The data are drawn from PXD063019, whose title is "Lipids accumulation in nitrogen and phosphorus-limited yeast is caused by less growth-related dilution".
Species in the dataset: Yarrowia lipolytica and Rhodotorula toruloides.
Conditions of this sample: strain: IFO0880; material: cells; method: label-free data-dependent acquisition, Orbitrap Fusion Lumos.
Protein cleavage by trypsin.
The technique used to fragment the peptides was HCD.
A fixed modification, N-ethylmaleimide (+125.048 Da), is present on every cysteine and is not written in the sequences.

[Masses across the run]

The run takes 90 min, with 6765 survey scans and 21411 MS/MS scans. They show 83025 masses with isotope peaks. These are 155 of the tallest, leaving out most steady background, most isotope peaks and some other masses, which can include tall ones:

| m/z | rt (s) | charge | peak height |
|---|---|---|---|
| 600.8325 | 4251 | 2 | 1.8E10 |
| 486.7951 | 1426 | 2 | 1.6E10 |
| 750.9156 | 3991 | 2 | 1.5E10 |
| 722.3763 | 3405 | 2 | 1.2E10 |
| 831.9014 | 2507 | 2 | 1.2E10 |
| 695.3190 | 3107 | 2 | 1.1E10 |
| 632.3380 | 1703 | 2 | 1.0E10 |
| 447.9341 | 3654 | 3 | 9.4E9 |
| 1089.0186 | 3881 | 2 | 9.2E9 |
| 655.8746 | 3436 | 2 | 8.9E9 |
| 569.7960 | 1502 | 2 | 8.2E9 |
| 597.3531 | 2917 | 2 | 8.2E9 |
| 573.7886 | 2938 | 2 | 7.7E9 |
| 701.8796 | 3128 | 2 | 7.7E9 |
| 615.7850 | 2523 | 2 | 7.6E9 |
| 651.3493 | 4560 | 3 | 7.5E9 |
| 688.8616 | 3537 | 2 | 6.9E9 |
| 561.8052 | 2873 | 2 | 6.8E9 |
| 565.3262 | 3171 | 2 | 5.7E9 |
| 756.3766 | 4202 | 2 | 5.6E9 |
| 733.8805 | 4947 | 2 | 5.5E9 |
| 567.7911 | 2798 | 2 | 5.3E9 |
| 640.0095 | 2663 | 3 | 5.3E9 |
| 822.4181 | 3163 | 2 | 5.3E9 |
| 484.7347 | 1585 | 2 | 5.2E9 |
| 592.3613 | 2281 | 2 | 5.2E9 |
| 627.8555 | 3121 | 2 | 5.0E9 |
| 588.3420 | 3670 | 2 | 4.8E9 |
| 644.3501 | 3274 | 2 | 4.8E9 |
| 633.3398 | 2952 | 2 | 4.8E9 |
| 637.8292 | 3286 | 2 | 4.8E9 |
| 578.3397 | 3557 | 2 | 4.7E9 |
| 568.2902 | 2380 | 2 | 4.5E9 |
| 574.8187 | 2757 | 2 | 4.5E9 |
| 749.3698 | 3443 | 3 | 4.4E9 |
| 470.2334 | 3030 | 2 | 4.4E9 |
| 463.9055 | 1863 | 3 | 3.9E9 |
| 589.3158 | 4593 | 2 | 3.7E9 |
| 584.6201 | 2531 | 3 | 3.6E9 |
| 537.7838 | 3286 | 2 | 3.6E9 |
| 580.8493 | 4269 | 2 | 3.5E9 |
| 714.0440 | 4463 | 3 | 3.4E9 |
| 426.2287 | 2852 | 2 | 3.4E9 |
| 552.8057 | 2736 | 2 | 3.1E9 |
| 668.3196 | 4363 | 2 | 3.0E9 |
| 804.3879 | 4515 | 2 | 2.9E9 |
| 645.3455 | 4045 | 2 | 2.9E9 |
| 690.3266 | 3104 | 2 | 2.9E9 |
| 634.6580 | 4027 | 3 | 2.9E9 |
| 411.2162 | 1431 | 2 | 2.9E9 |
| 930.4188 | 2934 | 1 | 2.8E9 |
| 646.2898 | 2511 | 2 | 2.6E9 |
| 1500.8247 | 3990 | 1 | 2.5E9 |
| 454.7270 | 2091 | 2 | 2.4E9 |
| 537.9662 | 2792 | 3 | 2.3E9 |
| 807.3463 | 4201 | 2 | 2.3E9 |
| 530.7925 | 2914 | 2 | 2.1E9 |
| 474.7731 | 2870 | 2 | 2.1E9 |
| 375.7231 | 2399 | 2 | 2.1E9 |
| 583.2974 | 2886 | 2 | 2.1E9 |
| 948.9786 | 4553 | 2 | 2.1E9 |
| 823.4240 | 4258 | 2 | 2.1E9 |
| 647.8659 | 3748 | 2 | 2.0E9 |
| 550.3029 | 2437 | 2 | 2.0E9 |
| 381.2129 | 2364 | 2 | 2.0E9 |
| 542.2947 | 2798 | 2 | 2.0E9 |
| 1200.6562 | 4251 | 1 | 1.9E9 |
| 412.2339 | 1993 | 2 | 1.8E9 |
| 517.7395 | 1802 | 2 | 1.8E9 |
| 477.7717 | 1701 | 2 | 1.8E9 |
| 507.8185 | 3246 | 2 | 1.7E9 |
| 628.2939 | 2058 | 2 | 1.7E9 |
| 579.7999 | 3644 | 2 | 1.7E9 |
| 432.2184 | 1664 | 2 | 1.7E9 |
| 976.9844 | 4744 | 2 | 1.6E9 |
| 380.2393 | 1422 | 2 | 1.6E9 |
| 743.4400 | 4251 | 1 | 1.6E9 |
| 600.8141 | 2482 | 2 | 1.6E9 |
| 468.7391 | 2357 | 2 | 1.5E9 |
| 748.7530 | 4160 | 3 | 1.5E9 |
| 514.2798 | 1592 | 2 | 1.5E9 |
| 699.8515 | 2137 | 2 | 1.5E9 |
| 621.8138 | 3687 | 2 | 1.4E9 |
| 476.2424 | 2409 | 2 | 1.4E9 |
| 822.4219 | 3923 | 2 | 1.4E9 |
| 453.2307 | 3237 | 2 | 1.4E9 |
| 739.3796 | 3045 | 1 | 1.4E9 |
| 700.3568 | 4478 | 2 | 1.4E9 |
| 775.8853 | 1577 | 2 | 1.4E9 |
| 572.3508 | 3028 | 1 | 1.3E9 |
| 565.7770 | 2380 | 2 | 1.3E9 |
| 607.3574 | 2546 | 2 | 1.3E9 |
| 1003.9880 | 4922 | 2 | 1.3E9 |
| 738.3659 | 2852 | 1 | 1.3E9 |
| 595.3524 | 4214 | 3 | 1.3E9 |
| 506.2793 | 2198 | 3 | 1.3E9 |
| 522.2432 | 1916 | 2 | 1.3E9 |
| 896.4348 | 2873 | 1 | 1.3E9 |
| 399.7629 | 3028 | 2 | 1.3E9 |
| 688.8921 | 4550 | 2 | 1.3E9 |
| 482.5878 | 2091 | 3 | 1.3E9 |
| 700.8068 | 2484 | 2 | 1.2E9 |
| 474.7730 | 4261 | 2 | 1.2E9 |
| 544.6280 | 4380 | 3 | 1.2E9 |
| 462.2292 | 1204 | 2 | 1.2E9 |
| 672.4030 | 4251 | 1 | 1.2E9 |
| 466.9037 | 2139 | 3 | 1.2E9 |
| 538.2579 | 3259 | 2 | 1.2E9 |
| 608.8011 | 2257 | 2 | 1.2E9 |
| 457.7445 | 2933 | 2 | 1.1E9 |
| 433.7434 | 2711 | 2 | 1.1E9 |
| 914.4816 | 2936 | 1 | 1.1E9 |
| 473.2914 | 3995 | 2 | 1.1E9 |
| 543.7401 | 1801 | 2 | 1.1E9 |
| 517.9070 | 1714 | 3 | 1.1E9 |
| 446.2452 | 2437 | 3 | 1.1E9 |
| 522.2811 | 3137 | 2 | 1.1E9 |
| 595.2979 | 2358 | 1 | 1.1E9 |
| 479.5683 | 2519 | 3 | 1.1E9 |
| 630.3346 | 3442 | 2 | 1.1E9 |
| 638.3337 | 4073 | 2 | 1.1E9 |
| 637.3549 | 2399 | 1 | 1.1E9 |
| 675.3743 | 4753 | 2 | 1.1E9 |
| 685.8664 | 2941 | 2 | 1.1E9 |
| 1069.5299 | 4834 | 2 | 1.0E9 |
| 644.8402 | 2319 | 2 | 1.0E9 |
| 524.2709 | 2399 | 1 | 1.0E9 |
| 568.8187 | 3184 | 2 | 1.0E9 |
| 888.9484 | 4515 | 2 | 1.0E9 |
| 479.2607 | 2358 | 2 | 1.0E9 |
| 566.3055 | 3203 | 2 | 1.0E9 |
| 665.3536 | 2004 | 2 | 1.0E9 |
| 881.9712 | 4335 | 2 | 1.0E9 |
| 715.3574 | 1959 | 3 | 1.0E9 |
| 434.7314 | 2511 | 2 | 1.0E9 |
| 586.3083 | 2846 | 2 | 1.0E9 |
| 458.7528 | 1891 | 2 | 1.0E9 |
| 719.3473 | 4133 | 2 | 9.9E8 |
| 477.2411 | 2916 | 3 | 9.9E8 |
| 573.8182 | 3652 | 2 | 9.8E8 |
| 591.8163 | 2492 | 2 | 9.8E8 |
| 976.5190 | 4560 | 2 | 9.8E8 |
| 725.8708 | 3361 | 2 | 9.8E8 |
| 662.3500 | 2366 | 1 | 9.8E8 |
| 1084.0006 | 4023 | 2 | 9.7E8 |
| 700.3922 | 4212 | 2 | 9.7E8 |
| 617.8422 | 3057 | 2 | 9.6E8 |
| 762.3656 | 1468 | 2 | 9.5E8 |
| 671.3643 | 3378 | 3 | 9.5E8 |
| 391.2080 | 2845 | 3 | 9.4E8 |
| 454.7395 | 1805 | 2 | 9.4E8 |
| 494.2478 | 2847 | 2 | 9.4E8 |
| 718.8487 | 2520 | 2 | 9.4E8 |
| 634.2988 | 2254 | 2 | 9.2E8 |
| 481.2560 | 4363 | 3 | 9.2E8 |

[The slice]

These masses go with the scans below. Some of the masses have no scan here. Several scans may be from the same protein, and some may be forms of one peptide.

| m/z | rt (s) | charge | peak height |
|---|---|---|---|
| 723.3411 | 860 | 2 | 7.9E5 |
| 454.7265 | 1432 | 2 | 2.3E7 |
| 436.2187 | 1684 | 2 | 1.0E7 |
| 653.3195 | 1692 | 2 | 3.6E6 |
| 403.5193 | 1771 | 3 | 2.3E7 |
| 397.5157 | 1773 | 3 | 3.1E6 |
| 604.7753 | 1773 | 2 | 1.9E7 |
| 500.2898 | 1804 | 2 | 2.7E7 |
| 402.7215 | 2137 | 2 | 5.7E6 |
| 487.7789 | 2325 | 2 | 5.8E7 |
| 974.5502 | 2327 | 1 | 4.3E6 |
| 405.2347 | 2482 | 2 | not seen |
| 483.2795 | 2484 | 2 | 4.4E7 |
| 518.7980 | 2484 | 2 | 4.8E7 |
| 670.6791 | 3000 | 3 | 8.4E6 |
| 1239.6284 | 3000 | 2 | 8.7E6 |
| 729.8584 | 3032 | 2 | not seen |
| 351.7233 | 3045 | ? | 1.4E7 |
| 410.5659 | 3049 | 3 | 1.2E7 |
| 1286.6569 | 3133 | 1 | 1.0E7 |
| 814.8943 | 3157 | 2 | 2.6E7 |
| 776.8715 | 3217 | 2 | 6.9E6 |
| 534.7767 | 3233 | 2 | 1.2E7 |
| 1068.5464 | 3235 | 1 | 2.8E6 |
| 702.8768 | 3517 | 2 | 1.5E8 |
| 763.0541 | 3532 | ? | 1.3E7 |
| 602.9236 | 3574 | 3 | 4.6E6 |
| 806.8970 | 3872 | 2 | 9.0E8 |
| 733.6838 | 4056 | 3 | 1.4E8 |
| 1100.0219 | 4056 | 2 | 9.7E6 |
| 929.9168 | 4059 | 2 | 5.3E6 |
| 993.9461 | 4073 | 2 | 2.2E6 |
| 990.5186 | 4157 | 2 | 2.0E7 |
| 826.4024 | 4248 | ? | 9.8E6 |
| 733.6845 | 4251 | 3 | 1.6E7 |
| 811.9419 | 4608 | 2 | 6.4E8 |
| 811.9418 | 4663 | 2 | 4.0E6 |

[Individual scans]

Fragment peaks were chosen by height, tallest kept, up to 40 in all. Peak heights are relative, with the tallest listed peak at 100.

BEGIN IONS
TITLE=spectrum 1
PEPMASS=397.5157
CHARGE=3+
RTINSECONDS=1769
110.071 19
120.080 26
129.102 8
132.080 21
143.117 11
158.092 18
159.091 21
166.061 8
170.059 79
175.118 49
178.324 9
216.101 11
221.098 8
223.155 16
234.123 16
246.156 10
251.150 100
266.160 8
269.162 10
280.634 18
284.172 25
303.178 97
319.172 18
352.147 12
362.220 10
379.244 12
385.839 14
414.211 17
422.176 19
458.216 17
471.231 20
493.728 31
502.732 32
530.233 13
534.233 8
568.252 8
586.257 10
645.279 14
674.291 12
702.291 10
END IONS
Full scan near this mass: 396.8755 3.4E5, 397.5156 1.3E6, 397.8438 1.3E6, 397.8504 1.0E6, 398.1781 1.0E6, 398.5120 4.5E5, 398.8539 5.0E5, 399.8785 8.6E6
Interpreted peaks: y1 +R 175.118, y2 +A 246.156, y3 +G 303.178, y4 +E[-18.0106] 414.211, y5 +G 471.231, y6 +D 586.257, y9^2 +RDF 502.732, b3 +WRD 458.216, y1-NH3 158.092, y6-H2O 568.252, y9-H2O^2 493.728, b3-NH3^2 221.098, b5-H2O 702.291, b5-NH3^2 352.147, internal-RDFD 534.233, Imm-F 120.080, Imm-W 159.091
Best hit: WRDFDGE[-18.0106]GAR
P(correct): 0.75
Alternatives: WRDFD[-18.0106]GEGAR 0.15
Source protein: BY PROTMAP: gi|647400917|emb|CDR46772.1| RHTO0S13e01486g1_1 [Rhodosporidium toruloides] (FGENESH: predicted gene_16.118, A0A0K3CV98)

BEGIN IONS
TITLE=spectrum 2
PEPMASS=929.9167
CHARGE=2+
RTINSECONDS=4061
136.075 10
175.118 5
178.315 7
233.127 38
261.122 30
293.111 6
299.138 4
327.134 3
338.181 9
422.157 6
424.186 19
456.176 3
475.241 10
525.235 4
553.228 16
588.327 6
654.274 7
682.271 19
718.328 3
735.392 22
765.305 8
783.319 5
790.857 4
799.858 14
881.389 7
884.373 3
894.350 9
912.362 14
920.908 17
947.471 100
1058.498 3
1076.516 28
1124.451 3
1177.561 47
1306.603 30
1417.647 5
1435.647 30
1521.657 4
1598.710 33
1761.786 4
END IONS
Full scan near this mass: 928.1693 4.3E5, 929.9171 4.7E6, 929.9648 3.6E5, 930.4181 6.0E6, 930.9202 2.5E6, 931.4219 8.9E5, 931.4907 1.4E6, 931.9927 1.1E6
Interpreted peaks: y1 +R 175.118, y2 +Y 338.181, y3 +H 475.241, y4 +L 588.327, y5 +F 735.392, y7 +PD 947.471, y8 +E 1076.516, y9 +T 1177.561, y10 +E 1306.603, y11 +E 1435.647, y11^2 718.328, y12 +Y 1598.710, y12^2 799.858, y13 +Y 1761.786, y13^2 881.389, b2 +PY 261.122, b3 +Y 424.186, b4 +E 553.228, b5 +E 682.271, b6 +T 783.319, b7 +E 912.362, b12 1521.657, y8-H2O 1058.498, y11-H2O 1417.647, y12-H2O^2 790.857, b6-H2O 765.305, b7-H2O 894.350, a2 233.127, a4 525.235, a5 654.274, precursor-H2O^2 920.908, internal-YE 293.111, internal-YY-CO 299.138, internal-YY 327.134, internal-YEE 422.157, internal-YYE 456.176, Imm-Y 136.075
Best hit: PYYEETEPDFLHYR
P(correct): 0.99
Source protein: V-type proton ATPase catalytic subunit A (FGENESH: predicted gene_7.230, A0A0K3CE16)

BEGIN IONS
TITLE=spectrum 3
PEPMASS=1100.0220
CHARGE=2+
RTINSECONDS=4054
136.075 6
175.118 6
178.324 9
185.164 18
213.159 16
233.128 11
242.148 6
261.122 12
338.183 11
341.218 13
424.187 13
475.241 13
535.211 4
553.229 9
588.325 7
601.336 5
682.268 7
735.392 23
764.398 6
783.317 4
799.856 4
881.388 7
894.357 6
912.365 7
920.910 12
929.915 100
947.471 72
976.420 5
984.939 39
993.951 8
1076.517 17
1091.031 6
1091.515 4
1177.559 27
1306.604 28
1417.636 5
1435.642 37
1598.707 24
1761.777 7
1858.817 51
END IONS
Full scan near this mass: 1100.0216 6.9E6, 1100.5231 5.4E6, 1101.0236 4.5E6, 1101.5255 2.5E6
Compared with scan 2, this peptide measures about 340.21 Da heavier. Shared peaks include scan 2's y8, y9, y10, y11, y12, y12^2, y13 and y13^2. Moved by the same mass: scan 2's b2 to 601.336 (b5 here), b3 to 764.398 (b6 here).
Interpreted peaks: y1 +R 175.118, y2 +Y 338.183, y3 +H 475.241, y4 +L 588.325, y5 +F 735.392, y7 +PD 947.471, y8 +E 1076.517, y9 +T 1177.559, y10 +E 1306.604, y11 +E 1435.642, y12 +Y 1598.707, y12^2 799.856, y13 +Y 1761.777, y13^2 881.388, y14 +P 1858.817, y14^2 929.915, y15^2 +Q 993.951, b2 +VL 213.159, b3 +Q 341.218, b5 +PY 601.336, b6 +Y 764.398, y11-H2O 1417.636, y14-H2O^2 920.910, y15-H2O^2 984.939, a2 185.164, precursor-H2O^2 1091.031, precursor-NH3^2 1091.515, internal-PY-CO 233.128, internal-LQ 242.148, internal-PY 261.122, internal-PYY 424.187, internal-PYYE 553.229, internal-PYYEE 682.268, internal-PYYEET 783.317, Imm-Y 136.075
Best hit: VLQPYYEETEPDFLHYR
P(correct): 0.99
Source protein: V-type proton ATPase catalytic subunit A (FGENESH: predicted gene_7.230, A0A0K3CE16)

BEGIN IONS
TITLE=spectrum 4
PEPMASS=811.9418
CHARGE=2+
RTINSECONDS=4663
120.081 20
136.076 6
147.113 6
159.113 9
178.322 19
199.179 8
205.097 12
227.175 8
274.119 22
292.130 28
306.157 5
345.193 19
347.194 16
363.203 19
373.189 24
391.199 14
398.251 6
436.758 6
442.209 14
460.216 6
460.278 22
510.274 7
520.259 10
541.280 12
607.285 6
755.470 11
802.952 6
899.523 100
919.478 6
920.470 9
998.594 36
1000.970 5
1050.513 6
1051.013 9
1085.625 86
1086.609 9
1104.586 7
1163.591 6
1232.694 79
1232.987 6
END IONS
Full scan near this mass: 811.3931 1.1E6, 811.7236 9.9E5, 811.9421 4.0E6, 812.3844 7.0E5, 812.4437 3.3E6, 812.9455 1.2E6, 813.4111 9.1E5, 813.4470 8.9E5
Interpreted peaks: y1 +K 147.113, y3 +AE 347.194, y4 +I 460.278, y7 +PVV 755.470, y9 +SG 899.523, y10 +V 998.594, y11 +S 1085.625, y12 +F 1232.694, b2 +FG 205.097, b3 +S 292.130, b4 +V 391.199, b3-H2O 274.119, b4-H2O 373.189, b5-H2O 520.259, b6-H2O 607.285, a4 363.203, Imm-F 120.081
Best hit: FGSVFSVSGPVVIAEK
P(correct): 0.99
Source protein: V-type proton ATPase catalytic subunit A (FGENESH: predicted gene_7.230, A0A0K3CE16)

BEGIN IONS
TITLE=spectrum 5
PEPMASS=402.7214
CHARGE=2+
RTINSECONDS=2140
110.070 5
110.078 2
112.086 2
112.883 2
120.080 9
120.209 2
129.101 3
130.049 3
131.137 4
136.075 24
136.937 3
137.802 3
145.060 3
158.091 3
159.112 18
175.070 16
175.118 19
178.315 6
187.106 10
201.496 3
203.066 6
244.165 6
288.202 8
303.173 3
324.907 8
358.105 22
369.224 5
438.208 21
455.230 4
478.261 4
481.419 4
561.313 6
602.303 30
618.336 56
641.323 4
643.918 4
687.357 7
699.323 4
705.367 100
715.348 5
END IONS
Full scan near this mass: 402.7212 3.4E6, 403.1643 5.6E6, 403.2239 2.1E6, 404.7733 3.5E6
Interpreted peaks: y1 +R 175.118, y2 +I 288.202, y4 +SW 561.313, y5 +G 618.336, y6 +S 705.367, b2 +VS 187.106, y1-NH3 158.091, y6-H2O 687.357, a2 159.112, internal-SG 145.060, Imm-R-NH3 112.086
Best hit: VSGSWIR
P(correct): 0.85
Source protein: Selenoprotein O (FGENESH: predicted gene_1.331, A0A0K3C7L9)

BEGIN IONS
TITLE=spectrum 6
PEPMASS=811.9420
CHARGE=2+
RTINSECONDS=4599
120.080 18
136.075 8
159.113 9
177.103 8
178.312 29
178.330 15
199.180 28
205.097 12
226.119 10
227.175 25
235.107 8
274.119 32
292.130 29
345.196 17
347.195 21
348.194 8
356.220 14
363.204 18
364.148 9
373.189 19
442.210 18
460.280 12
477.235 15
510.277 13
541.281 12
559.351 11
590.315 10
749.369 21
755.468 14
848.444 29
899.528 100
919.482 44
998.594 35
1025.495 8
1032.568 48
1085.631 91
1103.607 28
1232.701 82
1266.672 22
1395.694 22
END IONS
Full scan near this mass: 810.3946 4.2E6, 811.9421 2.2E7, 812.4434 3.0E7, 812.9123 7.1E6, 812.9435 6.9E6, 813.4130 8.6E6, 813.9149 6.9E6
The same precursor as scan 4. Recurring here: scan 4's b3, y3, y4, y7, y9, y10, y11 and y12.
Interpreted peaks: y3 +AEK 347.195, y4 +I 460.280, y5 +V 559.351, y7 +PV 755.468, y9 +SG 899.528, y10 +V 998.594, y11 +S 1085.631, y12 +F 1232.701, b2 +FG 205.097, b3 +S 292.130, b3-H2O 274.119, b4-H2O 373.189, a2 177.103, Imm-F 120.080
Best hit: FGSVFSVSGPVVIAEK
P(correct): 0.99
Source protein: V-type proton ATPase catalytic subunit A (FGENESH: predicted gene_7.230, A0A0K3CE16)

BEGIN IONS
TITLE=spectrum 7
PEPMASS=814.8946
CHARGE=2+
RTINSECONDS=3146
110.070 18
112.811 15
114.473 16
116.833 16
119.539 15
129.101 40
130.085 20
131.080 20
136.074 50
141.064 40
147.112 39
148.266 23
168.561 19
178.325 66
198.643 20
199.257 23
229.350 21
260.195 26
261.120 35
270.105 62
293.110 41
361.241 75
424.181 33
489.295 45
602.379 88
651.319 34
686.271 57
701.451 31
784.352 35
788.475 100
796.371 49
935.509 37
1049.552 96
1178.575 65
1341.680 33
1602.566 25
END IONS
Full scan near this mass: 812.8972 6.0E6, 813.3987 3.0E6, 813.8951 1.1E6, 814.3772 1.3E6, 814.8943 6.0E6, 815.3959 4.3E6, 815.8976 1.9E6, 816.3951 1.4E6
Interpreted peaks: y1 +K 147.112, y2 +L 260.195, y3 +T 361.241, y4 +Q 489.295, y5 +L 602.379, y6 +V 701.451, y7 +S 788.475, y8 +M[+15.9949] 935.509, y9 +N 1049.552, y10 +E 1178.575, y11 +Y 1341.680, y1-H2O 129.101, y1-NH3 130.085, b2-H2O 141.064, b3-H2O 270.105, a2 131.080, internal-EY 293.110, Imm-Y 136.074
Best hit: GTEYENM[+15.9949]SVLQTLK
P(correct): 0.99
Source protein: Manganese superoxide dismutase (FGENESH: predicted gene_12.191, A0A0K3CNV9)

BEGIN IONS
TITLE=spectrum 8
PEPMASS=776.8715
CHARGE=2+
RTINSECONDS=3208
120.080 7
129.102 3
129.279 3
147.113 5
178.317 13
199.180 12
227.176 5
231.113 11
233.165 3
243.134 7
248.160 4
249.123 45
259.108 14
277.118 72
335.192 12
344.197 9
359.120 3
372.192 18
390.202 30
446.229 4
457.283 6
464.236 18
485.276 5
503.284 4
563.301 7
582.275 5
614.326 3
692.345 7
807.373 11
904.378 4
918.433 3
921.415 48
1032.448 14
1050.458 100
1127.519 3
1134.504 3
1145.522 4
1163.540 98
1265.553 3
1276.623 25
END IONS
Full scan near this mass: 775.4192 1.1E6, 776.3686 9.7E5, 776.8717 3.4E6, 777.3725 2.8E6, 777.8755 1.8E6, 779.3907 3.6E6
Interpreted peaks: y1 +K 147.113, y2 +T 248.160, y3 +S 335.192, y4 +E 464.236, y5 +V 563.301, y6 +E 692.345, y7 +D 807.373, y8 +N 921.415, y9 +E 1050.458, y10 +I 1163.540, y10^2 582.275, y11 +I 1276.623, b2 +EF 277.118, b3 +I 390.202, b4 +I 503.284, y1-H2O 129.102, y4-H2O 446.229, y9-H2O 1032.448, y10-H2O 1145.522, b2-H2O 259.108, b3-H2O 372.192, b4-H2O 485.276, a2 249.123, internal-II-CO 199.180, internal-II 227.176, internal-IE 243.134, internal-END 359.120, Imm-F 120.080
Best hit: EFIIENDEVESTK
P(correct): 0.99
Source protein: protein kinase C (FGENESH: predicted gene_14.205, A0A0K3CMC6)

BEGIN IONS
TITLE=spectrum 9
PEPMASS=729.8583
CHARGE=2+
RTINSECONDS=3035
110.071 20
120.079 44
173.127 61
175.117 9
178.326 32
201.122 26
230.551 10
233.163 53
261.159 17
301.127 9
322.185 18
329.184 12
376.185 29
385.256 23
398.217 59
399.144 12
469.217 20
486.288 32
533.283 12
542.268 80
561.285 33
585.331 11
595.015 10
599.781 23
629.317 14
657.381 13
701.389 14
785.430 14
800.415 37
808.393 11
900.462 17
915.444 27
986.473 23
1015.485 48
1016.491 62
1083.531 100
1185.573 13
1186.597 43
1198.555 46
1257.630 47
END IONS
Interpreted peaks: y4 486.288, y7 +GQE 800.415, y8 +D 915.444, y9 +A 986.473, y10 +P 1083.531, y10^2 542.268, y11 +D 1198.555, y11^2 599.781, b2 +FL 261.159, b3 +D 376.185, a2 233.163, Imm-F 120.079
Best hit: FLDPADGQEPIEK
P(correct): 0.99
Source protein: V-type proton ATPase catalytic subunit A (FGENESH: predicted gene_7.230, A0A0K3CE16)

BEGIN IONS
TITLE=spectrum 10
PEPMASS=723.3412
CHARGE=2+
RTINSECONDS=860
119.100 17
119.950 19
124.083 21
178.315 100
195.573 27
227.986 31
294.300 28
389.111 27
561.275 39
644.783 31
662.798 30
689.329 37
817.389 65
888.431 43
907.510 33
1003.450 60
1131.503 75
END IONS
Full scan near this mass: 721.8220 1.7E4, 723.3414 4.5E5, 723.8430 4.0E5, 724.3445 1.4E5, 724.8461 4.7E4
Interpreted peaks: y7 561.275, y9 +GA 689.329, y11 +GA 817.389, y12 +A 888.431, y13 +D 1003.450, y15 +GA 1131.503
Best hit: AATAGADAGAGAGAGGGSR
P(correct): 0.90
Source protein: BY PROTMAP: gi|647400917|emb|CDR46772.1| RHTO0S13e01486g1_1 [Rhodosporidium toruloides] (FGENESH: predicted gene_16.118, A0A0K3CV98)

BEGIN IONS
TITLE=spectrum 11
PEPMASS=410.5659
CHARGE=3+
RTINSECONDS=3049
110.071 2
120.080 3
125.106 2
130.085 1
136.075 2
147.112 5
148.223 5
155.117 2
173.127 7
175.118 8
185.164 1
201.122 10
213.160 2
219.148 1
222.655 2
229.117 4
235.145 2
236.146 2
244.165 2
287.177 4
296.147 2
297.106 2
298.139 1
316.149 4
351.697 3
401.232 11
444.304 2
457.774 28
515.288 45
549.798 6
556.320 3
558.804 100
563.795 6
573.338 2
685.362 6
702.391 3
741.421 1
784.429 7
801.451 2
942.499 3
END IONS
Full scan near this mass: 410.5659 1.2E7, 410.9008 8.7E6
Interpreted peaks: y1 +R 175.118, y3 +LR 444.304, y3^2 222.655, y4^2 +E 287.177, y5 +E 702.391, y5^2 351.697, y6 +V 801.451, y6^2 401.232, y7^2 +I 457.774, y8^2 +D 515.288, y9^2 +S 558.804, b2 +LS 201.122, b3 +D 316.149, y4-NH3 556.320, y5-NH3 685.362, y6-NH3 784.429, y9-H2O^2 549.798, b3-H2O 298.139, a2 173.127, internal-IV-CO 185.164, internal-IV 213.160, internal-DI 229.117
Best hit: LSDIVEELRR
P(correct): 0.99
Source protein: protein kinase C (FGENESH: predicted gene_14.205, A0A0K3CMC6)

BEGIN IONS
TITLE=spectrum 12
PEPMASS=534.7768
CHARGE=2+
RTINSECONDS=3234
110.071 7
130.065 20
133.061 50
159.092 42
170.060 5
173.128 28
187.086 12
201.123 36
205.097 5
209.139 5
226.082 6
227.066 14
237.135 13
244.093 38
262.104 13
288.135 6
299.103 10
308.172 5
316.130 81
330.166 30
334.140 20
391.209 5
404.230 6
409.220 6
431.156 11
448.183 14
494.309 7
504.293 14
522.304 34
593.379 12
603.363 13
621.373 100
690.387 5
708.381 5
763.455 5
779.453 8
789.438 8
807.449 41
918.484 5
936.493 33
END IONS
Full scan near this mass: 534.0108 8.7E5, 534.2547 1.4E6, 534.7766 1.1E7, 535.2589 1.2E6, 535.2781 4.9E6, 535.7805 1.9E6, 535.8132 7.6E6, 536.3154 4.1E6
Interpreted peaks: y1 +N 133.061, y2 +E 262.104, y3 +W 448.183, b2 +HV 237.135, b3 +A 308.172, b4 +T 409.220, b5 +L 522.304, b6 +V 621.373, b7 +W 807.449, b7^2 404.230, b8 +E 936.493, y2-H2O 244.093, y3-NH3 431.156, b4-H2O 391.209, b5-H2O 504.293, b6-H2O 603.363, b7-H2O 789.438, b8-H2O 918.484, a2 209.139, a5 494.309, a6 593.379, a7 779.453, internal-WE-CO 288.135, internal-WE 316.130, Imm-H 110.071, Imm-W 159.092
Best hit: HVATLVWEN
P(correct): 0.99
Source protein: protein kinase C (FGENESH: predicted gene_14.205, A0A0K3CMC6)

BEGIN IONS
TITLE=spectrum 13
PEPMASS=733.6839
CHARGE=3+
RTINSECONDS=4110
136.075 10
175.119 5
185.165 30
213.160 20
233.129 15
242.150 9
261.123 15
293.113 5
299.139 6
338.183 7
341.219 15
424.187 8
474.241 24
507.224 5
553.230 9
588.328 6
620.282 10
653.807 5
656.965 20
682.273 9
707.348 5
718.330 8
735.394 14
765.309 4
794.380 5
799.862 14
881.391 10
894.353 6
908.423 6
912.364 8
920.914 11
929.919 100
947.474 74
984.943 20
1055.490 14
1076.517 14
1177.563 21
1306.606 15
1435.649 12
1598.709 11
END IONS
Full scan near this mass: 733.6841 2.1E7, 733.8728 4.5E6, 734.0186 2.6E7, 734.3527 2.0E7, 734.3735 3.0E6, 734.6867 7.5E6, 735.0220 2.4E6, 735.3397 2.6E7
The same neutral mass as scan 3, in a different charge state. The peaks in common include scan 3's y8, y9, y10, y11, y12, y12^2, y13^2 and y14^2.
Interpreted peaks: y1 +R 175.119, y2 +Y 338.183, y4 +LH 588.328, y5 +F 735.394, y7 +PD 947.474, y7^2 474.241, y8 +E 1076.517, y9 +T 1177.563, y10 +E 1306.606, y10^2 653.807, y11 +E 1435.649, y11^2 718.330, y12 +Y 1598.709, y12^2 799.862, y13^2 +Y 881.391, y14^2 +P 929.919, y14^3 620.282, b2 +VL 213.160, b3 +Q 341.219, y14-H2O^2 920.914, y15-H2O^2 984.943, a2 185.165, internal-PY-CO 233.129, internal-LQ 242.150, internal-PY 261.123, internal-YE 293.113, internal-PYY 424.187, internal-PYYE 553.230, internal-PYYEE 682.273, Imm-Y 136.075
Best hit: VLQPYYEETEPDFLHYR
P(correct): 0.99
Source protein: V-type proton ATPase catalytic subunit A (FGENESH: predicted gene_7.230, A0A0K3CE16)

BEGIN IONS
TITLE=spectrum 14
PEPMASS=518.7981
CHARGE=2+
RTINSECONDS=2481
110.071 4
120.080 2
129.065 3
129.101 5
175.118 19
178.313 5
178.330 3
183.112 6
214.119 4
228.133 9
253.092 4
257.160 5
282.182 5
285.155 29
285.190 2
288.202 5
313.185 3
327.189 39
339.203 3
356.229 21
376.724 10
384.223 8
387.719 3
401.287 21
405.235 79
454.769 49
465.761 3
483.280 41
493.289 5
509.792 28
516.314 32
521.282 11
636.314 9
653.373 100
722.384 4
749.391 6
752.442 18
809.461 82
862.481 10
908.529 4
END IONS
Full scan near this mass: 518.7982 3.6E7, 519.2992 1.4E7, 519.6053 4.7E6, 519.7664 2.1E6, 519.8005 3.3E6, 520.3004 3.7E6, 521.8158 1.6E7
Interpreted peaks: y1 +R 175.118, y2 +I 288.202, y3 +L 401.287, y4 +D 516.314, y5 +H 653.373, y5^2 327.189, y6 +V 752.442, y6^2 376.724, y7 +G 809.461, y7^2 405.235, y8 +V 908.529, y8^2 454.769, y9^2 +G 483.280, b2 +AG 129.065, b3 +V 228.133, b4 +G 285.155, b5 +V 384.223, b6 +H 521.282, b7 +D 636.314, b8 +L 749.391, b9 +I 862.481, a4 257.160, a5 356.229, a6 493.289, precursor-H2O^2 509.792, internal-GVG 214.119, internal-HD 253.092, internal-GVGV 313.185, Imm-H 110.071
Best hit: AGVGVHDLIR
P(correct): 0.99
Source protein: Actin-related protein (AAT19DRAFT_9238, A0A2T0AJP9)

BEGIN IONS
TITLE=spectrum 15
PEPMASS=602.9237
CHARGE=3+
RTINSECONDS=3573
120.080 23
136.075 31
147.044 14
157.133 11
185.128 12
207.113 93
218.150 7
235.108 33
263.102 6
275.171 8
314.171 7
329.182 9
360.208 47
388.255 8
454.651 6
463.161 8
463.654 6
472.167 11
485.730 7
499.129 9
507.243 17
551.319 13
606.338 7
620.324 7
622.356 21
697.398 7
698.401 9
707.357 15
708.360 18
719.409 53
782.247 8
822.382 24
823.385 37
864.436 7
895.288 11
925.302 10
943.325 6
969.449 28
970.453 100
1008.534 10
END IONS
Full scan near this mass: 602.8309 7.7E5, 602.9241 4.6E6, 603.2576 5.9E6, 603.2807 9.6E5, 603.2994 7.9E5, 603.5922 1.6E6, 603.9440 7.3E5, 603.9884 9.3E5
Interpreted peaks: y2 +AK 218.150, y3 +G 275.171, y4 +L 388.255, y5 +Y 551.319, y6 +A 622.356, y7 +P 719.409, y7^2 360.208, b2 +LA 185.128, b3 +E 314.171, b9 925.302, a2 157.133, Imm-Y 136.075
Best hit: LAEMPADSGYPAYLGAK plus an iron(III) ion in place of three protons (+52.911 Da), site not determined
P(correct): 0.90
Source protein: V-type proton ATPase catalytic subunit A (FGENESH: predicted gene_7.230, A0A0K3CE16)

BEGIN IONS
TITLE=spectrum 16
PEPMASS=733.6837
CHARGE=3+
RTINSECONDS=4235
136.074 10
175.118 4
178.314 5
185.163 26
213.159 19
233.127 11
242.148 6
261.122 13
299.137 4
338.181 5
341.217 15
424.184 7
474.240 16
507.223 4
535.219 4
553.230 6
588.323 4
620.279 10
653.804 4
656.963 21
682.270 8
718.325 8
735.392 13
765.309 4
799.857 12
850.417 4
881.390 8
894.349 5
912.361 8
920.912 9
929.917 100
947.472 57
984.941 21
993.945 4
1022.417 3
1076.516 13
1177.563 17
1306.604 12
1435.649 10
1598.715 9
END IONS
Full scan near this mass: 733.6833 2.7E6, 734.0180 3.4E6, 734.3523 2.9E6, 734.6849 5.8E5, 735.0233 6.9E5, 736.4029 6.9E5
Same neutral mass as scan 3, in a different charge state, but 3 min later. Recurring here: scan 3's y9, y10, y11, y12, y12^2, y13^2, y14^2 and y15^2.
Interpreted peaks: y1 +R 175.118, y2 +Y 338.181, y4 +LH 588.323, y5 +F 735.392, y6 +D 850.417, y7 +P 947.472, y7^2 474.240, y8 +E 1076.516, y9 +T 1177.563, y10 +E 1306.604, y10^2 653.804, y11 +E 1435.649, y11^2 718.325, y12 +Y 1598.715, y12^2 799.857, y13^2 +Y 881.390, y14^2 +P 929.917, y14^3 620.279, y15^2 +Q 993.945, b2 +VL 213.159, b3 +Q 341.217, y14-H2O^2 920.912, y15-H2O^2 984.941, a2 185.163, internal-PY-CO 233.127, internal-LQ 242.148, internal-PY 261.122, internal-PYY 424.184, internal-PYYE 553.230, internal-PYYEE 682.270, Imm-Y 136.074
Best hit: VLQPYYEETEPDFLHYR
P(correct): 0.99
Source protein: V-type proton ATPase catalytic subunit A (FGENESH: predicted gene_7.230, A0A0K3CE16)

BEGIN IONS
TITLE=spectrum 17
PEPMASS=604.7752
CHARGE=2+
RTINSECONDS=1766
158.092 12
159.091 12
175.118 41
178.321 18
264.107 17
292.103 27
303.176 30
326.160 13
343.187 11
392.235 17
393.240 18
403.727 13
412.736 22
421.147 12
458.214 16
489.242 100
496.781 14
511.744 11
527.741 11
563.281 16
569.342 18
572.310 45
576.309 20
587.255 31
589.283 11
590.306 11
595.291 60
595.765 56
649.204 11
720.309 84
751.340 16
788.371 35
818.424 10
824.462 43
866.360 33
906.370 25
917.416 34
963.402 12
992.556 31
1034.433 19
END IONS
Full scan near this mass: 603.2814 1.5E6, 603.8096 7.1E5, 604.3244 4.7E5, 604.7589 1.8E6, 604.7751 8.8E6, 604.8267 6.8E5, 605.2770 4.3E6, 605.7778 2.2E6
Interpreted peaks: y1 +R 175.118, y3 +GA 303.176, y5 +GE 489.242, y7 +FD 751.340, y8 +D 866.360, y9^2 +R 511.744, b2 +WR 343.187, b3 +D 458.214, b5 +FD 720.309, b7 +GE 906.370, b8 +G 963.402, b9 +A 1034.433, y1-NH3 158.092, b2-NH3 326.160, precursor-H2O^2 595.765, Imm-W 159.091
Best hit: WRDFDGEGAR
P(correct): 0.99
Source protein: BY PROTMAP: gi|647400917|emb|CDR46772.1| RHTO0S13e01486g1_1 [Rhodosporidium toruloides] (FGENESH: predicted gene_16.118, A0A0K3CV98)

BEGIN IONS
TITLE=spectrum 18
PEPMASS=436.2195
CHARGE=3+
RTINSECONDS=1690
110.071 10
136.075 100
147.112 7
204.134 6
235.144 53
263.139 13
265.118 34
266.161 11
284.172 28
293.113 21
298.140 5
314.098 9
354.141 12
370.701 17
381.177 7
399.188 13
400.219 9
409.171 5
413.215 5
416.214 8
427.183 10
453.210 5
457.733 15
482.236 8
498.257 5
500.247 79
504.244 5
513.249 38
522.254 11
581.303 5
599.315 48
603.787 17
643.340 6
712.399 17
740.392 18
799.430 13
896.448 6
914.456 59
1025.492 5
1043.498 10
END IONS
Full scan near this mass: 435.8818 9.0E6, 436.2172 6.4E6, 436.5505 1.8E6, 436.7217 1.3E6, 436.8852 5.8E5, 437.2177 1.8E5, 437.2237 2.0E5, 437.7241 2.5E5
Interpreted peaks: y1 +K 147.112, y2 +H 284.172, y3 +E 413.215, y4 +S 500.247, y5 +V 599.315, y6 +L 712.399, y7 +S 799.430, y7^2 400.219, y8 +N[+0.9840] 914.456, y8^2 457.733, y9 +E 1043.498, y9^2 522.254, y10^2 +Y 603.787, b2 +VY 263.139, y2-H2O 266.161, y4-H2O 482.236, y5-H2O 581.303, y8-H2O 896.448, y9-H2O 1025.492, y9-H2O^2 513.249, a2 235.144, internal-YE-CO 265.118, internal-YE 293.113, internal-SEH 354.141, internal-VSEH 453.210, Imm-H 110.071, Imm-Y 136.075
Best hit: VYEN[+0.9840]SLVSEHK at M+1
P(correct): 0.90
Source protein: V-type proton ATPase catalytic subunit A (FGENESH: predicted gene_7.230, A0A0K3CE16)

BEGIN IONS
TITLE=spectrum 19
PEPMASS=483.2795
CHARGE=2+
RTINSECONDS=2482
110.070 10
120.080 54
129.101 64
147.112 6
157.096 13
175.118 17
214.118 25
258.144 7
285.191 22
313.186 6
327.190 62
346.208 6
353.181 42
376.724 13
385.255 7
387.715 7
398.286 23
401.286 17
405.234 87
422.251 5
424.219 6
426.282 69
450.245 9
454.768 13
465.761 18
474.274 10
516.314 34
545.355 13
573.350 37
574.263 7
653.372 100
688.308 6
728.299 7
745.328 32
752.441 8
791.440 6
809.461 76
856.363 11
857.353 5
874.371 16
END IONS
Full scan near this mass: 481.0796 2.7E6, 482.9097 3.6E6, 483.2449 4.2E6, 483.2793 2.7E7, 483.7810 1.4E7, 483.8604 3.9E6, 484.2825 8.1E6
Against scan 14, this peptide measures about 71.04 Da lighter. The two peak together, so the shorter may have broken off the longer in the ion source. The peaks in common include that scan's y4, y5, y5^2, y6, y6^2, y7, y7^2 and y8^2. Shifted by that mass: scan 14's b3 to 157.096 (b2 here), b4 to 214.118 (b3 here), b5 to 313.186 (b4 here), b6 to 450.245 (b5 here), b9 to 791.440 (b8 here).
Interpreted peaks: y1 +R 175.118, y3 +LI 401.286, y4 +D 516.314, y5 +H 653.372, y5^2 327.190, y6 +V 752.441, y6^2 376.724, y7 +G 809.461, y7^2 405.234, y8^2 +V 454.768, b2 +GV 157.096, b3 +G 214.118, b4 +V 313.186, b5 +H 450.245, b8 +DLI 791.440, a2 129.101, a4 285.191, a5 422.251, precursor-H2O^2 474.274, Imm-H 110.070
Best hit: GVGVHDLIR
P(correct): 0.99
Source protein: Actin-related protein (AAT19DRAFT_9238, A0A2T0AJP9)

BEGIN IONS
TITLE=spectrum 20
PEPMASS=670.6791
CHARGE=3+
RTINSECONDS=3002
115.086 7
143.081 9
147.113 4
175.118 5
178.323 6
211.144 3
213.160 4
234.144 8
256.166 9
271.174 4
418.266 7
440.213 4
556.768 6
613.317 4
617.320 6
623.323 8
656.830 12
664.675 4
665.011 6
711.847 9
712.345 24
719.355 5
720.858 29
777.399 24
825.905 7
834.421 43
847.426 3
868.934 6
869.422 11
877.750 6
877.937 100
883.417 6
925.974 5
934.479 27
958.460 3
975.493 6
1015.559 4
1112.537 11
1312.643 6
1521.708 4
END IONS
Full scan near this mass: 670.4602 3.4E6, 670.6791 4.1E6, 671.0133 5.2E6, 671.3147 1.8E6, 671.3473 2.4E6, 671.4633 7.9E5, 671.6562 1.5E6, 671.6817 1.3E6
Interpreted peaks: y1 +K 147.113, y2 +S 234.144, y4 +AL 418.266, y7 +GED 719.355, y8 +Q 847.426, y10 +HQ 1112.537, y10^2 556.768, y11^2 +L 613.317, y12 +S 1312.643, y12^2 656.830, y13^2 +Q 720.858, y14^2 +L 777.399, y15^2 +N 834.421, y16^2 +S 877.937, y17^2 +L 934.479, y17^3 623.323, b2 +AA 143.081, b3 +L 256.166, y9-NH3 958.460, y13-H2O^2 711.847, y13-NH3^2 712.345, y15-NH3^2 825.905, y16-H2O^2 868.934, y16-NH3^2 869.422, y17-NH3^2 925.974, b5-NH3 440.213, a2 115.086, precursor-H2O^3 664.675, precursor-NH3^3 665.011
Best hit: AALSNLQSLHQQGEDALSK
P(correct): 0.99
Source protein: Retrograde transporter (AAT19DRAFT_15239, A0A2T0A6M7)

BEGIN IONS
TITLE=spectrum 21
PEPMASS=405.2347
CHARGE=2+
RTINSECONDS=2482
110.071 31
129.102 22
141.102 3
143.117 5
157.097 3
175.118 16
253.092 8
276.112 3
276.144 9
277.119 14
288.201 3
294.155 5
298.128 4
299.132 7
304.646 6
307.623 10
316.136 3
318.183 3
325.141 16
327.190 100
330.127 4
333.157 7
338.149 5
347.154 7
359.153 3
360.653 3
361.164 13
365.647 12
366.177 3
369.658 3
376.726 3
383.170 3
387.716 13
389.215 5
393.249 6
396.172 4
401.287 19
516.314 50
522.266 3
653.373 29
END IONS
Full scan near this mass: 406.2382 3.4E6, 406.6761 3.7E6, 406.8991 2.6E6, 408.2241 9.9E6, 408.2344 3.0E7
Against scan 19, the neutral mass is about 156.09 Da lighter. Shared peaks include scan 19's b2, y1, y3, y4, y5, y5^2 and y6^2. Shifted by that mass: scan 19's b5 to 294.155 (b3 here).
Interpreted peaks: y1 +R 175.118, y2 +I 288.201, y3 +L 401.287, y4 +D 516.314, y5 +H 653.373, y5^2 327.190, y6^2 +V 376.726, b2 +GV 157.097, b3 +H 294.155, b5 +DL 522.266, b6^2 +I 318.183, b3-H2O 276.144, a2 129.102, internal-HD 253.092, internal-HDL 366.177, Imm-H 110.071
Best hit: GVHDLIR
P(correct): 0.99
Source protein: Actin-related protein (AAT19DRAFT_9238, A0A2T0AJP9)

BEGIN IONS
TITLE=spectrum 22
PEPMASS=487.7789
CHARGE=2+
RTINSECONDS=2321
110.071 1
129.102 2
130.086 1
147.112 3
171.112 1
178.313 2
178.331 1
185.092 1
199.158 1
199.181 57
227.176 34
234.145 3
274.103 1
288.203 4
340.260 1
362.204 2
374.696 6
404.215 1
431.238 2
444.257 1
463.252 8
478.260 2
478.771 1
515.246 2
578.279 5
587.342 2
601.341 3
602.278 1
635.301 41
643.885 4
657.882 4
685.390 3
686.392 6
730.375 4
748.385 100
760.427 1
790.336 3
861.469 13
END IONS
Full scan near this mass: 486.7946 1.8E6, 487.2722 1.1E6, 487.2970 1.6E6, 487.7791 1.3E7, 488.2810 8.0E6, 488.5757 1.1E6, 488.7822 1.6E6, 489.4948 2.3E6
Interpreted peaks: y1 +K 147.112, y2 +S 234.145, y3 +Q 362.204, y4 +T 463.252, y5 +D 578.279, y6 +G 635.301, y7 +L 748.385, y7^2 374.696, y8 +L 861.469, y8^2 431.238, b2 +LL 227.176, b3 +L 340.260, y1-H2O 129.102, y1-NH3 130.086, y7-H2O 730.375, a2 199.181, precursor-H2O^2 478.771, internal-LG 171.112, internal-GDT 274.103
Best hit: LLLGDTQSK
P(correct): 0.99
Source protein: Actin-related protein (AAT19DRAFT_9238, A0A2T0AJP9)

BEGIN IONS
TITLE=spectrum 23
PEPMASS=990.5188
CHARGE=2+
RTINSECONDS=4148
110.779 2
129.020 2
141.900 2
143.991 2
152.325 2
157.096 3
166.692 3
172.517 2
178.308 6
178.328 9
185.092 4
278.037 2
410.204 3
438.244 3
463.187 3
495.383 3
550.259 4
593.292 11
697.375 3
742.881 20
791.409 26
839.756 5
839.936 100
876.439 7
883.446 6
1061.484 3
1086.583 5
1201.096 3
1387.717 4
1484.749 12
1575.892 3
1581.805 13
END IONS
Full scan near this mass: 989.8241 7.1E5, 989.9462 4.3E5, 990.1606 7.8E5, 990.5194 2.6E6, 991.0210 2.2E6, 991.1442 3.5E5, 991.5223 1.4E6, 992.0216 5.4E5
Interpreted peaks: y5 593.292, y8 +PSV 876.439, y13 1387.717, y14 +P 1484.749, y14^2 742.881, y15 +P 1581.805, y15^2 791.409, y16^2 +P 839.936, y17^2 +S 883.446, b11-H2O 1086.583, internal-SP-CO 157.096, internal-SP 185.092
Best hit: TLSPPPPTIAEPSVPSFDK
P(correct): 0.90
Source protein: Retrograde transporter (AAT19DRAFT_15239, A0A2T0A6M7)

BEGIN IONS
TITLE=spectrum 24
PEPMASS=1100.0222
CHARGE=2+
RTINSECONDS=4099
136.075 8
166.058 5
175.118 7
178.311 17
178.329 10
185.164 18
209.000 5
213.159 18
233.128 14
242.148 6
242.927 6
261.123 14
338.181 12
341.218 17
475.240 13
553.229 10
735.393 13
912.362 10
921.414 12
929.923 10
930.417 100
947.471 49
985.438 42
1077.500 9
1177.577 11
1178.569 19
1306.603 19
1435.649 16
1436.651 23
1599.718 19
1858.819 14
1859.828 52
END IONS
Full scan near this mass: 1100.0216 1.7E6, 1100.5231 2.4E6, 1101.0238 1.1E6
Same neutral mass as scan 13, in a different charge state and at about the same time. Shared peaks include that scan's b3, y1, y2, y5, y7, y10, y11 and y14^2.
Interpreted peaks: y1 +R 175.118, y2 +Y 338.181, y3 +H 475.240, y5 +FL 735.393, y7 +PD 947.471, y10 +ETE 1306.603, y11 +E 1435.649, y14 +PYY 1858.819, y14^2 929.923, b2 +VL 213.159, b3 +Q 341.218, y15-NH3^2 985.438, a2 185.164, internal-PY-CO 233.128, internal-LQ 242.148, internal-PY 261.123, internal-PYYE 553.229, Imm-Y 136.075, y11 13C 1436.651
Best hit: VLQPYYEETEPDFLHYR
P(correct): 0.99
Source protein: V-type proton ATPase catalytic subunit A (FGENESH: predicted gene_7.230, A0A0K3CE16)

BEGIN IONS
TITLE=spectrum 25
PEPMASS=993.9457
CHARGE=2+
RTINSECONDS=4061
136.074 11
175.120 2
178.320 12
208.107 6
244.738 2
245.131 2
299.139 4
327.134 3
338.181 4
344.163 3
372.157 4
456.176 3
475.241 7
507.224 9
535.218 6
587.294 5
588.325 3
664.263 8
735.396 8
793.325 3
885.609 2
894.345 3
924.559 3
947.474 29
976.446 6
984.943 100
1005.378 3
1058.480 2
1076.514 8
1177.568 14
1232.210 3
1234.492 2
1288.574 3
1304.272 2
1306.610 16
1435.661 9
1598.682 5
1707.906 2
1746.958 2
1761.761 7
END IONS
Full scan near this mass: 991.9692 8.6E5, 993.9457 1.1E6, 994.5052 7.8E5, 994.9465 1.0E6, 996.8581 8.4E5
Compared with scan 2, this peptide measures about 128.06 Da heavier. The peaks in common include that scan's y4, y5, y7, y8, y9, y10, y11 and y13.
Interpreted peaks: y1 +R 175.120, y2 +Y 338.181, y3 +H 475.241, y4 +L 588.325, y5 +F 735.396, y7 +PD 947.474, y8 +E 1076.514, y9 +T 1177.568, y10 +E 1306.610, y11 +E 1435.661, y13 +YY 1761.761, y10-H2O 1288.574, b2-H2O 208.107, b3-NH3 372.157, b4-NH3 535.218, b5-NH3 664.263, b7-NH3 894.345, b10-H2O 1234.492, precursor-H2O^2 984.943, internal-YY-CO 299.139, internal-YY 327.134, internal-YYE 456.176, Imm-Y 136.074
Best hit: QPYYEETEPDFLHYR
P(correct): 0.99
Source protein: V-type proton ATPase catalytic subunit A (FGENESH: predicted gene_7.230, A0A0K3CE16)

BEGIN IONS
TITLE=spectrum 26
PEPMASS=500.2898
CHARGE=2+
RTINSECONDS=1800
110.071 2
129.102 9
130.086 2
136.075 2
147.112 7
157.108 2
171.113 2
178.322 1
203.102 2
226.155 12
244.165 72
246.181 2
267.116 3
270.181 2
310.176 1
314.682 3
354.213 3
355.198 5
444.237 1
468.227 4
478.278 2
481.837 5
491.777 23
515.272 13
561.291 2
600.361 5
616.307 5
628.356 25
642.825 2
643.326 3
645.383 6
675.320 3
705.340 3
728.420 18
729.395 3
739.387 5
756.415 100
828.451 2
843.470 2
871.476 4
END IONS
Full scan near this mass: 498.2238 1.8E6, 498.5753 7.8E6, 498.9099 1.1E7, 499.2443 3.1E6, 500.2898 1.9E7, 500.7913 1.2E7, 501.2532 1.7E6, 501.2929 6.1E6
Interpreted peaks: y1 +K 147.112, y2 +P 244.165, y7 843.470, b3 +RWT 444.237, b4 +A 515.272, b5 +L 628.356, b5^2 314.682, b6 +Q 756.415, y1-H2O 129.102, y1-NH3 130.086, y2-H2O 226.155, y3-H2O 354.213, y3-NH3 355.198, b6-NH3 739.387, a5 600.361, a6 728.420, precursor-NH3^2 491.777
Best hit: RWTALQPK
P(correct): 0.99
Source protein: BY PROTMAP: gi|472586718|gb|EMS24237.1| FAD linked oxidase [Rhodosporidium toruloides NP11] gi|647398131|emb|CDR41758.1| RHTO0S06e05688g1_1 [Rhodosporidium toruloides] (FGENESH: predicted gene_3.410, A0A0K3CB30)

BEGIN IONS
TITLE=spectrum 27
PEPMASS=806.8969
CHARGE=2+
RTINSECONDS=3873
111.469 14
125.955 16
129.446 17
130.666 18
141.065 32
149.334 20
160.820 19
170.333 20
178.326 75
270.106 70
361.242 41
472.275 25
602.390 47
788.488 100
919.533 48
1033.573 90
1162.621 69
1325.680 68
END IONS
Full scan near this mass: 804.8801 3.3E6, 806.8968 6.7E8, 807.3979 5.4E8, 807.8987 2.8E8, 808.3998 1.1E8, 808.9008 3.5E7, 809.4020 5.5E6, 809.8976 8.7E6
Relative to scan 7, the neutral mass is about 16.00 Da lighter. The peaks in common include that scan's y3, y5 and y7. Moved by the same mass: scan 7's y8 to 919.533, y9 to 1033.573, y11 to 1325.680.
Interpreted peaks: y3 +TLK 361.242, y5 +LQ 602.390, y7 +SV 788.488, y8 +M 919.533, y9 +N 1033.573, y10 +E 1162.621, y11 +Y 1325.680, y4-NH3 472.275, b2-H2O 141.065, b3-H2O 270.106
Best hit: GTEYENMSVLQTLK
P(correct): 0.99
Source protein: Manganese superoxide dismutase (FGENESH: predicted gene_12.191, A0A0K3CNV9)

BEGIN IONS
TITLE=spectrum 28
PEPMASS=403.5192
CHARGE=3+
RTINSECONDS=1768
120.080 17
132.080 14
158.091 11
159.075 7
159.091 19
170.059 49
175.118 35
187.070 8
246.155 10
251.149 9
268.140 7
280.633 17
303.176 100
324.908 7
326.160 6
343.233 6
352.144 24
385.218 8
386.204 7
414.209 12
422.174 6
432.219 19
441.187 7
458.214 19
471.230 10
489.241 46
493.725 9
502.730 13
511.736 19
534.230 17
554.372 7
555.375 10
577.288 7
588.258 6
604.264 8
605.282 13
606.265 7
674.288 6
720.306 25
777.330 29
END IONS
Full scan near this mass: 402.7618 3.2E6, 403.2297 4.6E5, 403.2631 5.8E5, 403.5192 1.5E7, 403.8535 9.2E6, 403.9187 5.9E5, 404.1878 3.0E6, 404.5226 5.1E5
The same neutral mass as scan 17, in a different charge state and at about the same time. Shared peaks include that scan's b3, b5, y1, y3, y5 and y9^2.
Interpreted peaks: y1 +R 175.118, y2 +A 246.155, y3 +G 303.176, y4 +E 432.219, y5 +G 489.241, y6 +D 604.264, y9^2 +RDF 511.736, b3 +WRD 458.214, b4 +F 605.282, b5 +D 720.306, b6 +G 777.330, y1-NH3 158.091, y4-H2O 414.209, y5-H2O 471.230, y9-H2O^2 502.730, b2-NH3 326.160, b3-NH3 441.187, b4-NH3 588.258, b5-NH3^2 352.144, a4 577.288, internal-GE-CO 159.075, internal-GE 187.070, internal-RDFD 534.230, Imm-F 120.080, Imm-W 159.091
Best hit: WRDFDGEGAR
P(correct): 0.99
Source protein: BY PROTMAP: gi|647400917|emb|CDR46772.1| RHTO0S13e01486g1_1 [Rhodosporidium toruloides] (FGENESH: predicted gene_16.118, A0A0K3CV98)

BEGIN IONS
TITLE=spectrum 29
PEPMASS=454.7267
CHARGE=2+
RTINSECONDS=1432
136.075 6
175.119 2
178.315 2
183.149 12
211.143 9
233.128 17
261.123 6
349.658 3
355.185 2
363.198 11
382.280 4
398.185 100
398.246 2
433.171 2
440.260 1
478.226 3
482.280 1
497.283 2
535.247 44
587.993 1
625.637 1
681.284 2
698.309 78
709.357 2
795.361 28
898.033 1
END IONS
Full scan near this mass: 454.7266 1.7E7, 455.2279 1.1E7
Interpreted peaks: y1 +R 175.119, y3 +ST 363.198, y4 +D 478.226, y5 +G 535.247, y6 +Y 698.309, y6^2 349.658, y7 +P 795.361, y7^2 398.185, b2 +LP 211.143, y6-NH3 681.284, a2 183.149, internal-PY-CO 233.128, internal-PY 261.123, internal-PYGD 433.171, Imm-Y 136.075
Best hit: LPYGDSTR
P(correct): 0.99
Source protein: BY PROTMAP: gi|647400917|emb|CDR46772.1| RHTO0S13e01486g1_1 [Rhodosporidium toruloides] (FGENESH: predicted gene_16.118, A0A0K3CV98)

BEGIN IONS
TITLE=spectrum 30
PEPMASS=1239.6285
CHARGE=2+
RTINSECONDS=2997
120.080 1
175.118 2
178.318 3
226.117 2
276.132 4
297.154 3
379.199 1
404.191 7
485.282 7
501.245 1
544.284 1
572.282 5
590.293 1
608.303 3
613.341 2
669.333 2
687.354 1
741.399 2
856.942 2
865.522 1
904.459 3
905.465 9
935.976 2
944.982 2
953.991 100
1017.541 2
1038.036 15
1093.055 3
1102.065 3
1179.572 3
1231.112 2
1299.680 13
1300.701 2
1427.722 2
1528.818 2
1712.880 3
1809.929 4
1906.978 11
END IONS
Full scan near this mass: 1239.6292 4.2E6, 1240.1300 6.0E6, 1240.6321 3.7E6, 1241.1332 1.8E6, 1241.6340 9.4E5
Interpreted peaks: y1 +R 175.118, y5 485.282, y6 +Q 613.341, y7 +Q 741.399, y8 +Y 904.459, y9 +L 1017.541, y12 +PGQ 1299.680, y13 +Q 1427.722, y16 +PST 1712.880, y16^2 856.942, y17 +P 1809.929, y17^2 905.465, y18 +P 1906.978, y18^2 953.991, y20^2 +PA 1038.036, y21^2 +Q 1102.065, b2 +FQ 276.132, b3 +Q 404.191, b4 +P 501.245, b5 +A 572.282, b6 +P 669.333, b11 1179.572, y18-H2O^2 944.982, y21-H2O^2 1093.055, a5 544.284, precursor-NH3^2 1231.112, internal-QP 226.117, internal-QPA 297.154, internal-PPPS 379.199, internal-PPPSTQ 608.303, Imm-F 120.080
Best hit: FQQPAPPPSTQPGQLYQQPAAAR
P(correct): 0.99
Source protein: protein kinase C (FGENESH: predicted gene_14.205, A0A0K3CMC6)

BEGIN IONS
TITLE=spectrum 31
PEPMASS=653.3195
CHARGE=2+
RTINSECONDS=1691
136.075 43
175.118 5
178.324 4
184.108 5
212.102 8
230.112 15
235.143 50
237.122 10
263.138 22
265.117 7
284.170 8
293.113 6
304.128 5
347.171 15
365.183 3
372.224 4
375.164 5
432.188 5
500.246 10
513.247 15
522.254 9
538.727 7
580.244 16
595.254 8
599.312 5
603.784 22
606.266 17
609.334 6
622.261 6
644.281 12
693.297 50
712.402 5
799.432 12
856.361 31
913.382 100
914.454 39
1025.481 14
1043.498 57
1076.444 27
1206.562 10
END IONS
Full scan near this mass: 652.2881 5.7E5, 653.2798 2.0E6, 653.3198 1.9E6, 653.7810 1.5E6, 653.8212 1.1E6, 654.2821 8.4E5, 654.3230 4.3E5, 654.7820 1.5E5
Interpreted peaks: y2 +HK 284.170, y4 +SE 500.246, y5 +V 599.312, y6 +L 712.402, y7 +S 799.432, y8 +N[+0.9840] 914.454, y9 +E 1043.498, y9^2 522.254, y10 +Y 1206.562, y10^2 603.784, b2 +VY 263.138, y9-H2O 1025.481, y9-H2O^2 513.247, a2 235.143, internal-YE-CO 265.117, internal-YE 293.113, Imm-Y 136.075
Best hit: VYEN[+0.9840]SLVSEHK
P(correct): 0.99
Source protein: V-type proton ATPase catalytic subunit A (FGENESH: predicted gene_7.230, A0A0K3CE16)

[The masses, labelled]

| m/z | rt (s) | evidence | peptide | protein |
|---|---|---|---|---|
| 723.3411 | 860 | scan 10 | AATAGADAGAGAGAGGGSR | BY PROTMAP: gi|647400917|emb|CDR46772.1| RHTO0S13e01486g1_1 [Rhodosporidium toruloides] (A0A0K3CV98) |
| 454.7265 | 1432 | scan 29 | LPYGDSTR | BY PROTMAP: gi|647400917|emb|CDR46772.1| RHTO0S13e01486g1_1 [Rhodosporidium toruloides] (A0A0K3CV98) |
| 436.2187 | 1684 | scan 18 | VYEN[+0.9840]SLVSEHK at M+1 | V-type proton ATPase catalytic subunit A (A0A0K3CE16) |
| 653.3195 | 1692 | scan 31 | VYEN[+0.9840]SLVSEHK | V-type proton ATPase catalytic subunit A (A0A0K3CE16) |
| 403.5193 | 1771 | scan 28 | WRDFDGEGAR | BY PROTMAP: gi|647400917|emb|CDR46772.1| RHTO0S13e01486g1_1 [Rhodosporidium toruloides] (A0A0K3CV98) |
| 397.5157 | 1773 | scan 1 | WRDFDGE[-18.0106]GAR (site uncertain) | BY PROTMAP: gi|647400917|emb|CDR46772.1| RHTO0S13e01486g1_1 [Rhodosporidium toruloides] (A0A0K3CV98) |
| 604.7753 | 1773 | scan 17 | WRDFDGEGAR | BY PROTMAP: gi|647400917|emb|CDR46772.1| RHTO0S13e01486g1_1 [Rhodosporidium toruloides] (A0A0K3CV98) |
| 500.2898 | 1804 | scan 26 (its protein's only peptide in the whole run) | RWTALQPK | BY PROTMAP: gi|472586718|gb|EMS24237.1| FAD linked oxidase [Rhodosporidium toruloides NP11] gi|647398131|emb|CDR41758.1| RHTO0S06e05688g1_1 [Rhodosporidium toruloides] (A0A0K3CB30) (rests on one peptide) |
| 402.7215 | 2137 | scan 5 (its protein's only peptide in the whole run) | VSGSWIR | Selenoprotein O (A0A0K3C7L9) (rests on one peptide) |
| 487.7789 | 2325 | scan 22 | LLLGDTQSK | Actin-related protein (A0A2T0AJP9) |
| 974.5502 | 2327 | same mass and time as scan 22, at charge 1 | LLLGDTQSK | Actin-related protein (A0A2T0AJP9) |
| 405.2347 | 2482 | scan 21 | GVHDLIR | Actin-related protein (A0A2T0AJP9) |
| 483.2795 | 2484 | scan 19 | GVGVHDLIR | Actin-related protein (A0A2T0AJP9) |
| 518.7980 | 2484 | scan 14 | AGVGVHDLIR | Actin-related protein (A0A2T0AJP9) |
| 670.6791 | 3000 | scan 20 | AALSNLQSLHQQGEDALSK | Retrograde transporter (A0A2T0A6M7) |
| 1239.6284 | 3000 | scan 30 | FQQPAPPPSTQPGQLYQQPAAAR | protein kinase C (A0A0K3CMC6) |
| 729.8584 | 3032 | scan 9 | FLDPADGQEPIEK | V-type proton ATPase catalytic subunit A (A0A0K3CE16) |
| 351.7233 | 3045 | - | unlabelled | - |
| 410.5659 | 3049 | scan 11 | LSDIVEELRR | protein kinase C (A0A0K3CMC6) |
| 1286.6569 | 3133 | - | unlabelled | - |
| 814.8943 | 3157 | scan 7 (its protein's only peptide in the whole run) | GTEYENM[+15.9949]SVLQTLK | Manganese superoxide dismutase (A0A0K3CNV9) (rests on one peptide) |
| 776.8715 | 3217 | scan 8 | EFIIENDEVESTK | protein kinase C (A0A0K3CMC6) |
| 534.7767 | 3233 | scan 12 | HVATLVWEN | protein kinase C (A0A0K3CMC6) |
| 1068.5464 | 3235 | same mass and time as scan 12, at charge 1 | HVATLVWEN | protein kinase C (A0A0K3CMC6) |
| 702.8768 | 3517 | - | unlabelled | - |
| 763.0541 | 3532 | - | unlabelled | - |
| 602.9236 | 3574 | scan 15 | LAEMPADSGYPAYLGAK and an iron(III) ion in place of three protons (+52.911 Da), position not fixed by the fragments | V-type proton ATPase catalytic subunit A (A0A0K3CE16) |
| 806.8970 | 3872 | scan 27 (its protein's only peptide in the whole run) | GTEYENMSVLQTLK | Manganese superoxide dismutase (A0A0K3CNV9) (rests on one peptide) |
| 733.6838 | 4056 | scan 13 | VLQPYYEETEPDFLHYR | V-type proton ATPase catalytic subunit A (A0A0K3CE16) |
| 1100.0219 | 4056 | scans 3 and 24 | VLQPYYEETEPDFLHYR | V-type proton ATPase catalytic subunit A (A0A0K3CE16) |
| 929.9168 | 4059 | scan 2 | PYYEETEPDFLHYR | V-type proton ATPase catalytic subunit A (A0A0K3CE16) |
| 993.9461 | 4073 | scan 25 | QPYYEETEPDFLHYR | V-type proton ATPase catalytic subunit A (A0A0K3CE16) |
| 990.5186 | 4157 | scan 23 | TLSPPPPTIAEPSVPSFDK | Retrograde transporter (A0A2T0A6M7) |
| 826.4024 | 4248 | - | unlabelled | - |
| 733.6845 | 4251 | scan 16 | VLQPYYEETEPDFLHYR | V-type proton ATPase catalytic subunit A (A0A0K3CE16) |
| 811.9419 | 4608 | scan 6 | FGSVFSVSGPVVIAEK | V-type proton ATPase catalytic subunit A (A0A0K3CE16) |
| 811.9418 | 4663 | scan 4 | FGSVFSVSGPVVIAEK | V-type proton ATPase catalytic subunit A (A0A0K3CE16) |

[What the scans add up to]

- Scans 1, 10, 17, 28 and 29: 3 peptides of BY PROTMAP: gi|647400917|emb|CDR46772.1| RHTO0S13e01486g1_1 [Rhodosporidium toruloides] (FGENESH: predicted gene_16.118, A0A0K3CV98). These scans cover residues 218-246 and 255-262 of its 404 residues.
- Scans 2, 3, 4, 6, 9, 13, 15, 16, 18, 24, 25 and 31: 7 peptides of V-type proton ATPase catalytic subunit A (FGENESH: predicted gene_7.230, A0A0K3CE16). These scans cover residues 23-38, 160-170, 370-386, 465-481 and 601-613 of its 631 residues.
- Scans 8, 11, 12 and 30: 4 peptides of protein kinase C (FGENESH: predicted gene_14.205, A0A0K3CMC6). These scans cover residues 94-102, 839-848, 1300-1322 and 1423-1435 of its 1715 residues.
- Scans 14, 19, 21 and 22: 4 peptides of Actin-related protein (AAT19DRAFT_9238, A0A2T0AJP9). These scans cover residues 20-29 and 528-536 of its 558 residues.
- Scans 20 and 23: 2 peptides of Retrograde transporter (AAT19DRAFT_15239, A0A2T0A6M7). These scans cover residues 312-330 and 1549-1567 of its 1735 residues.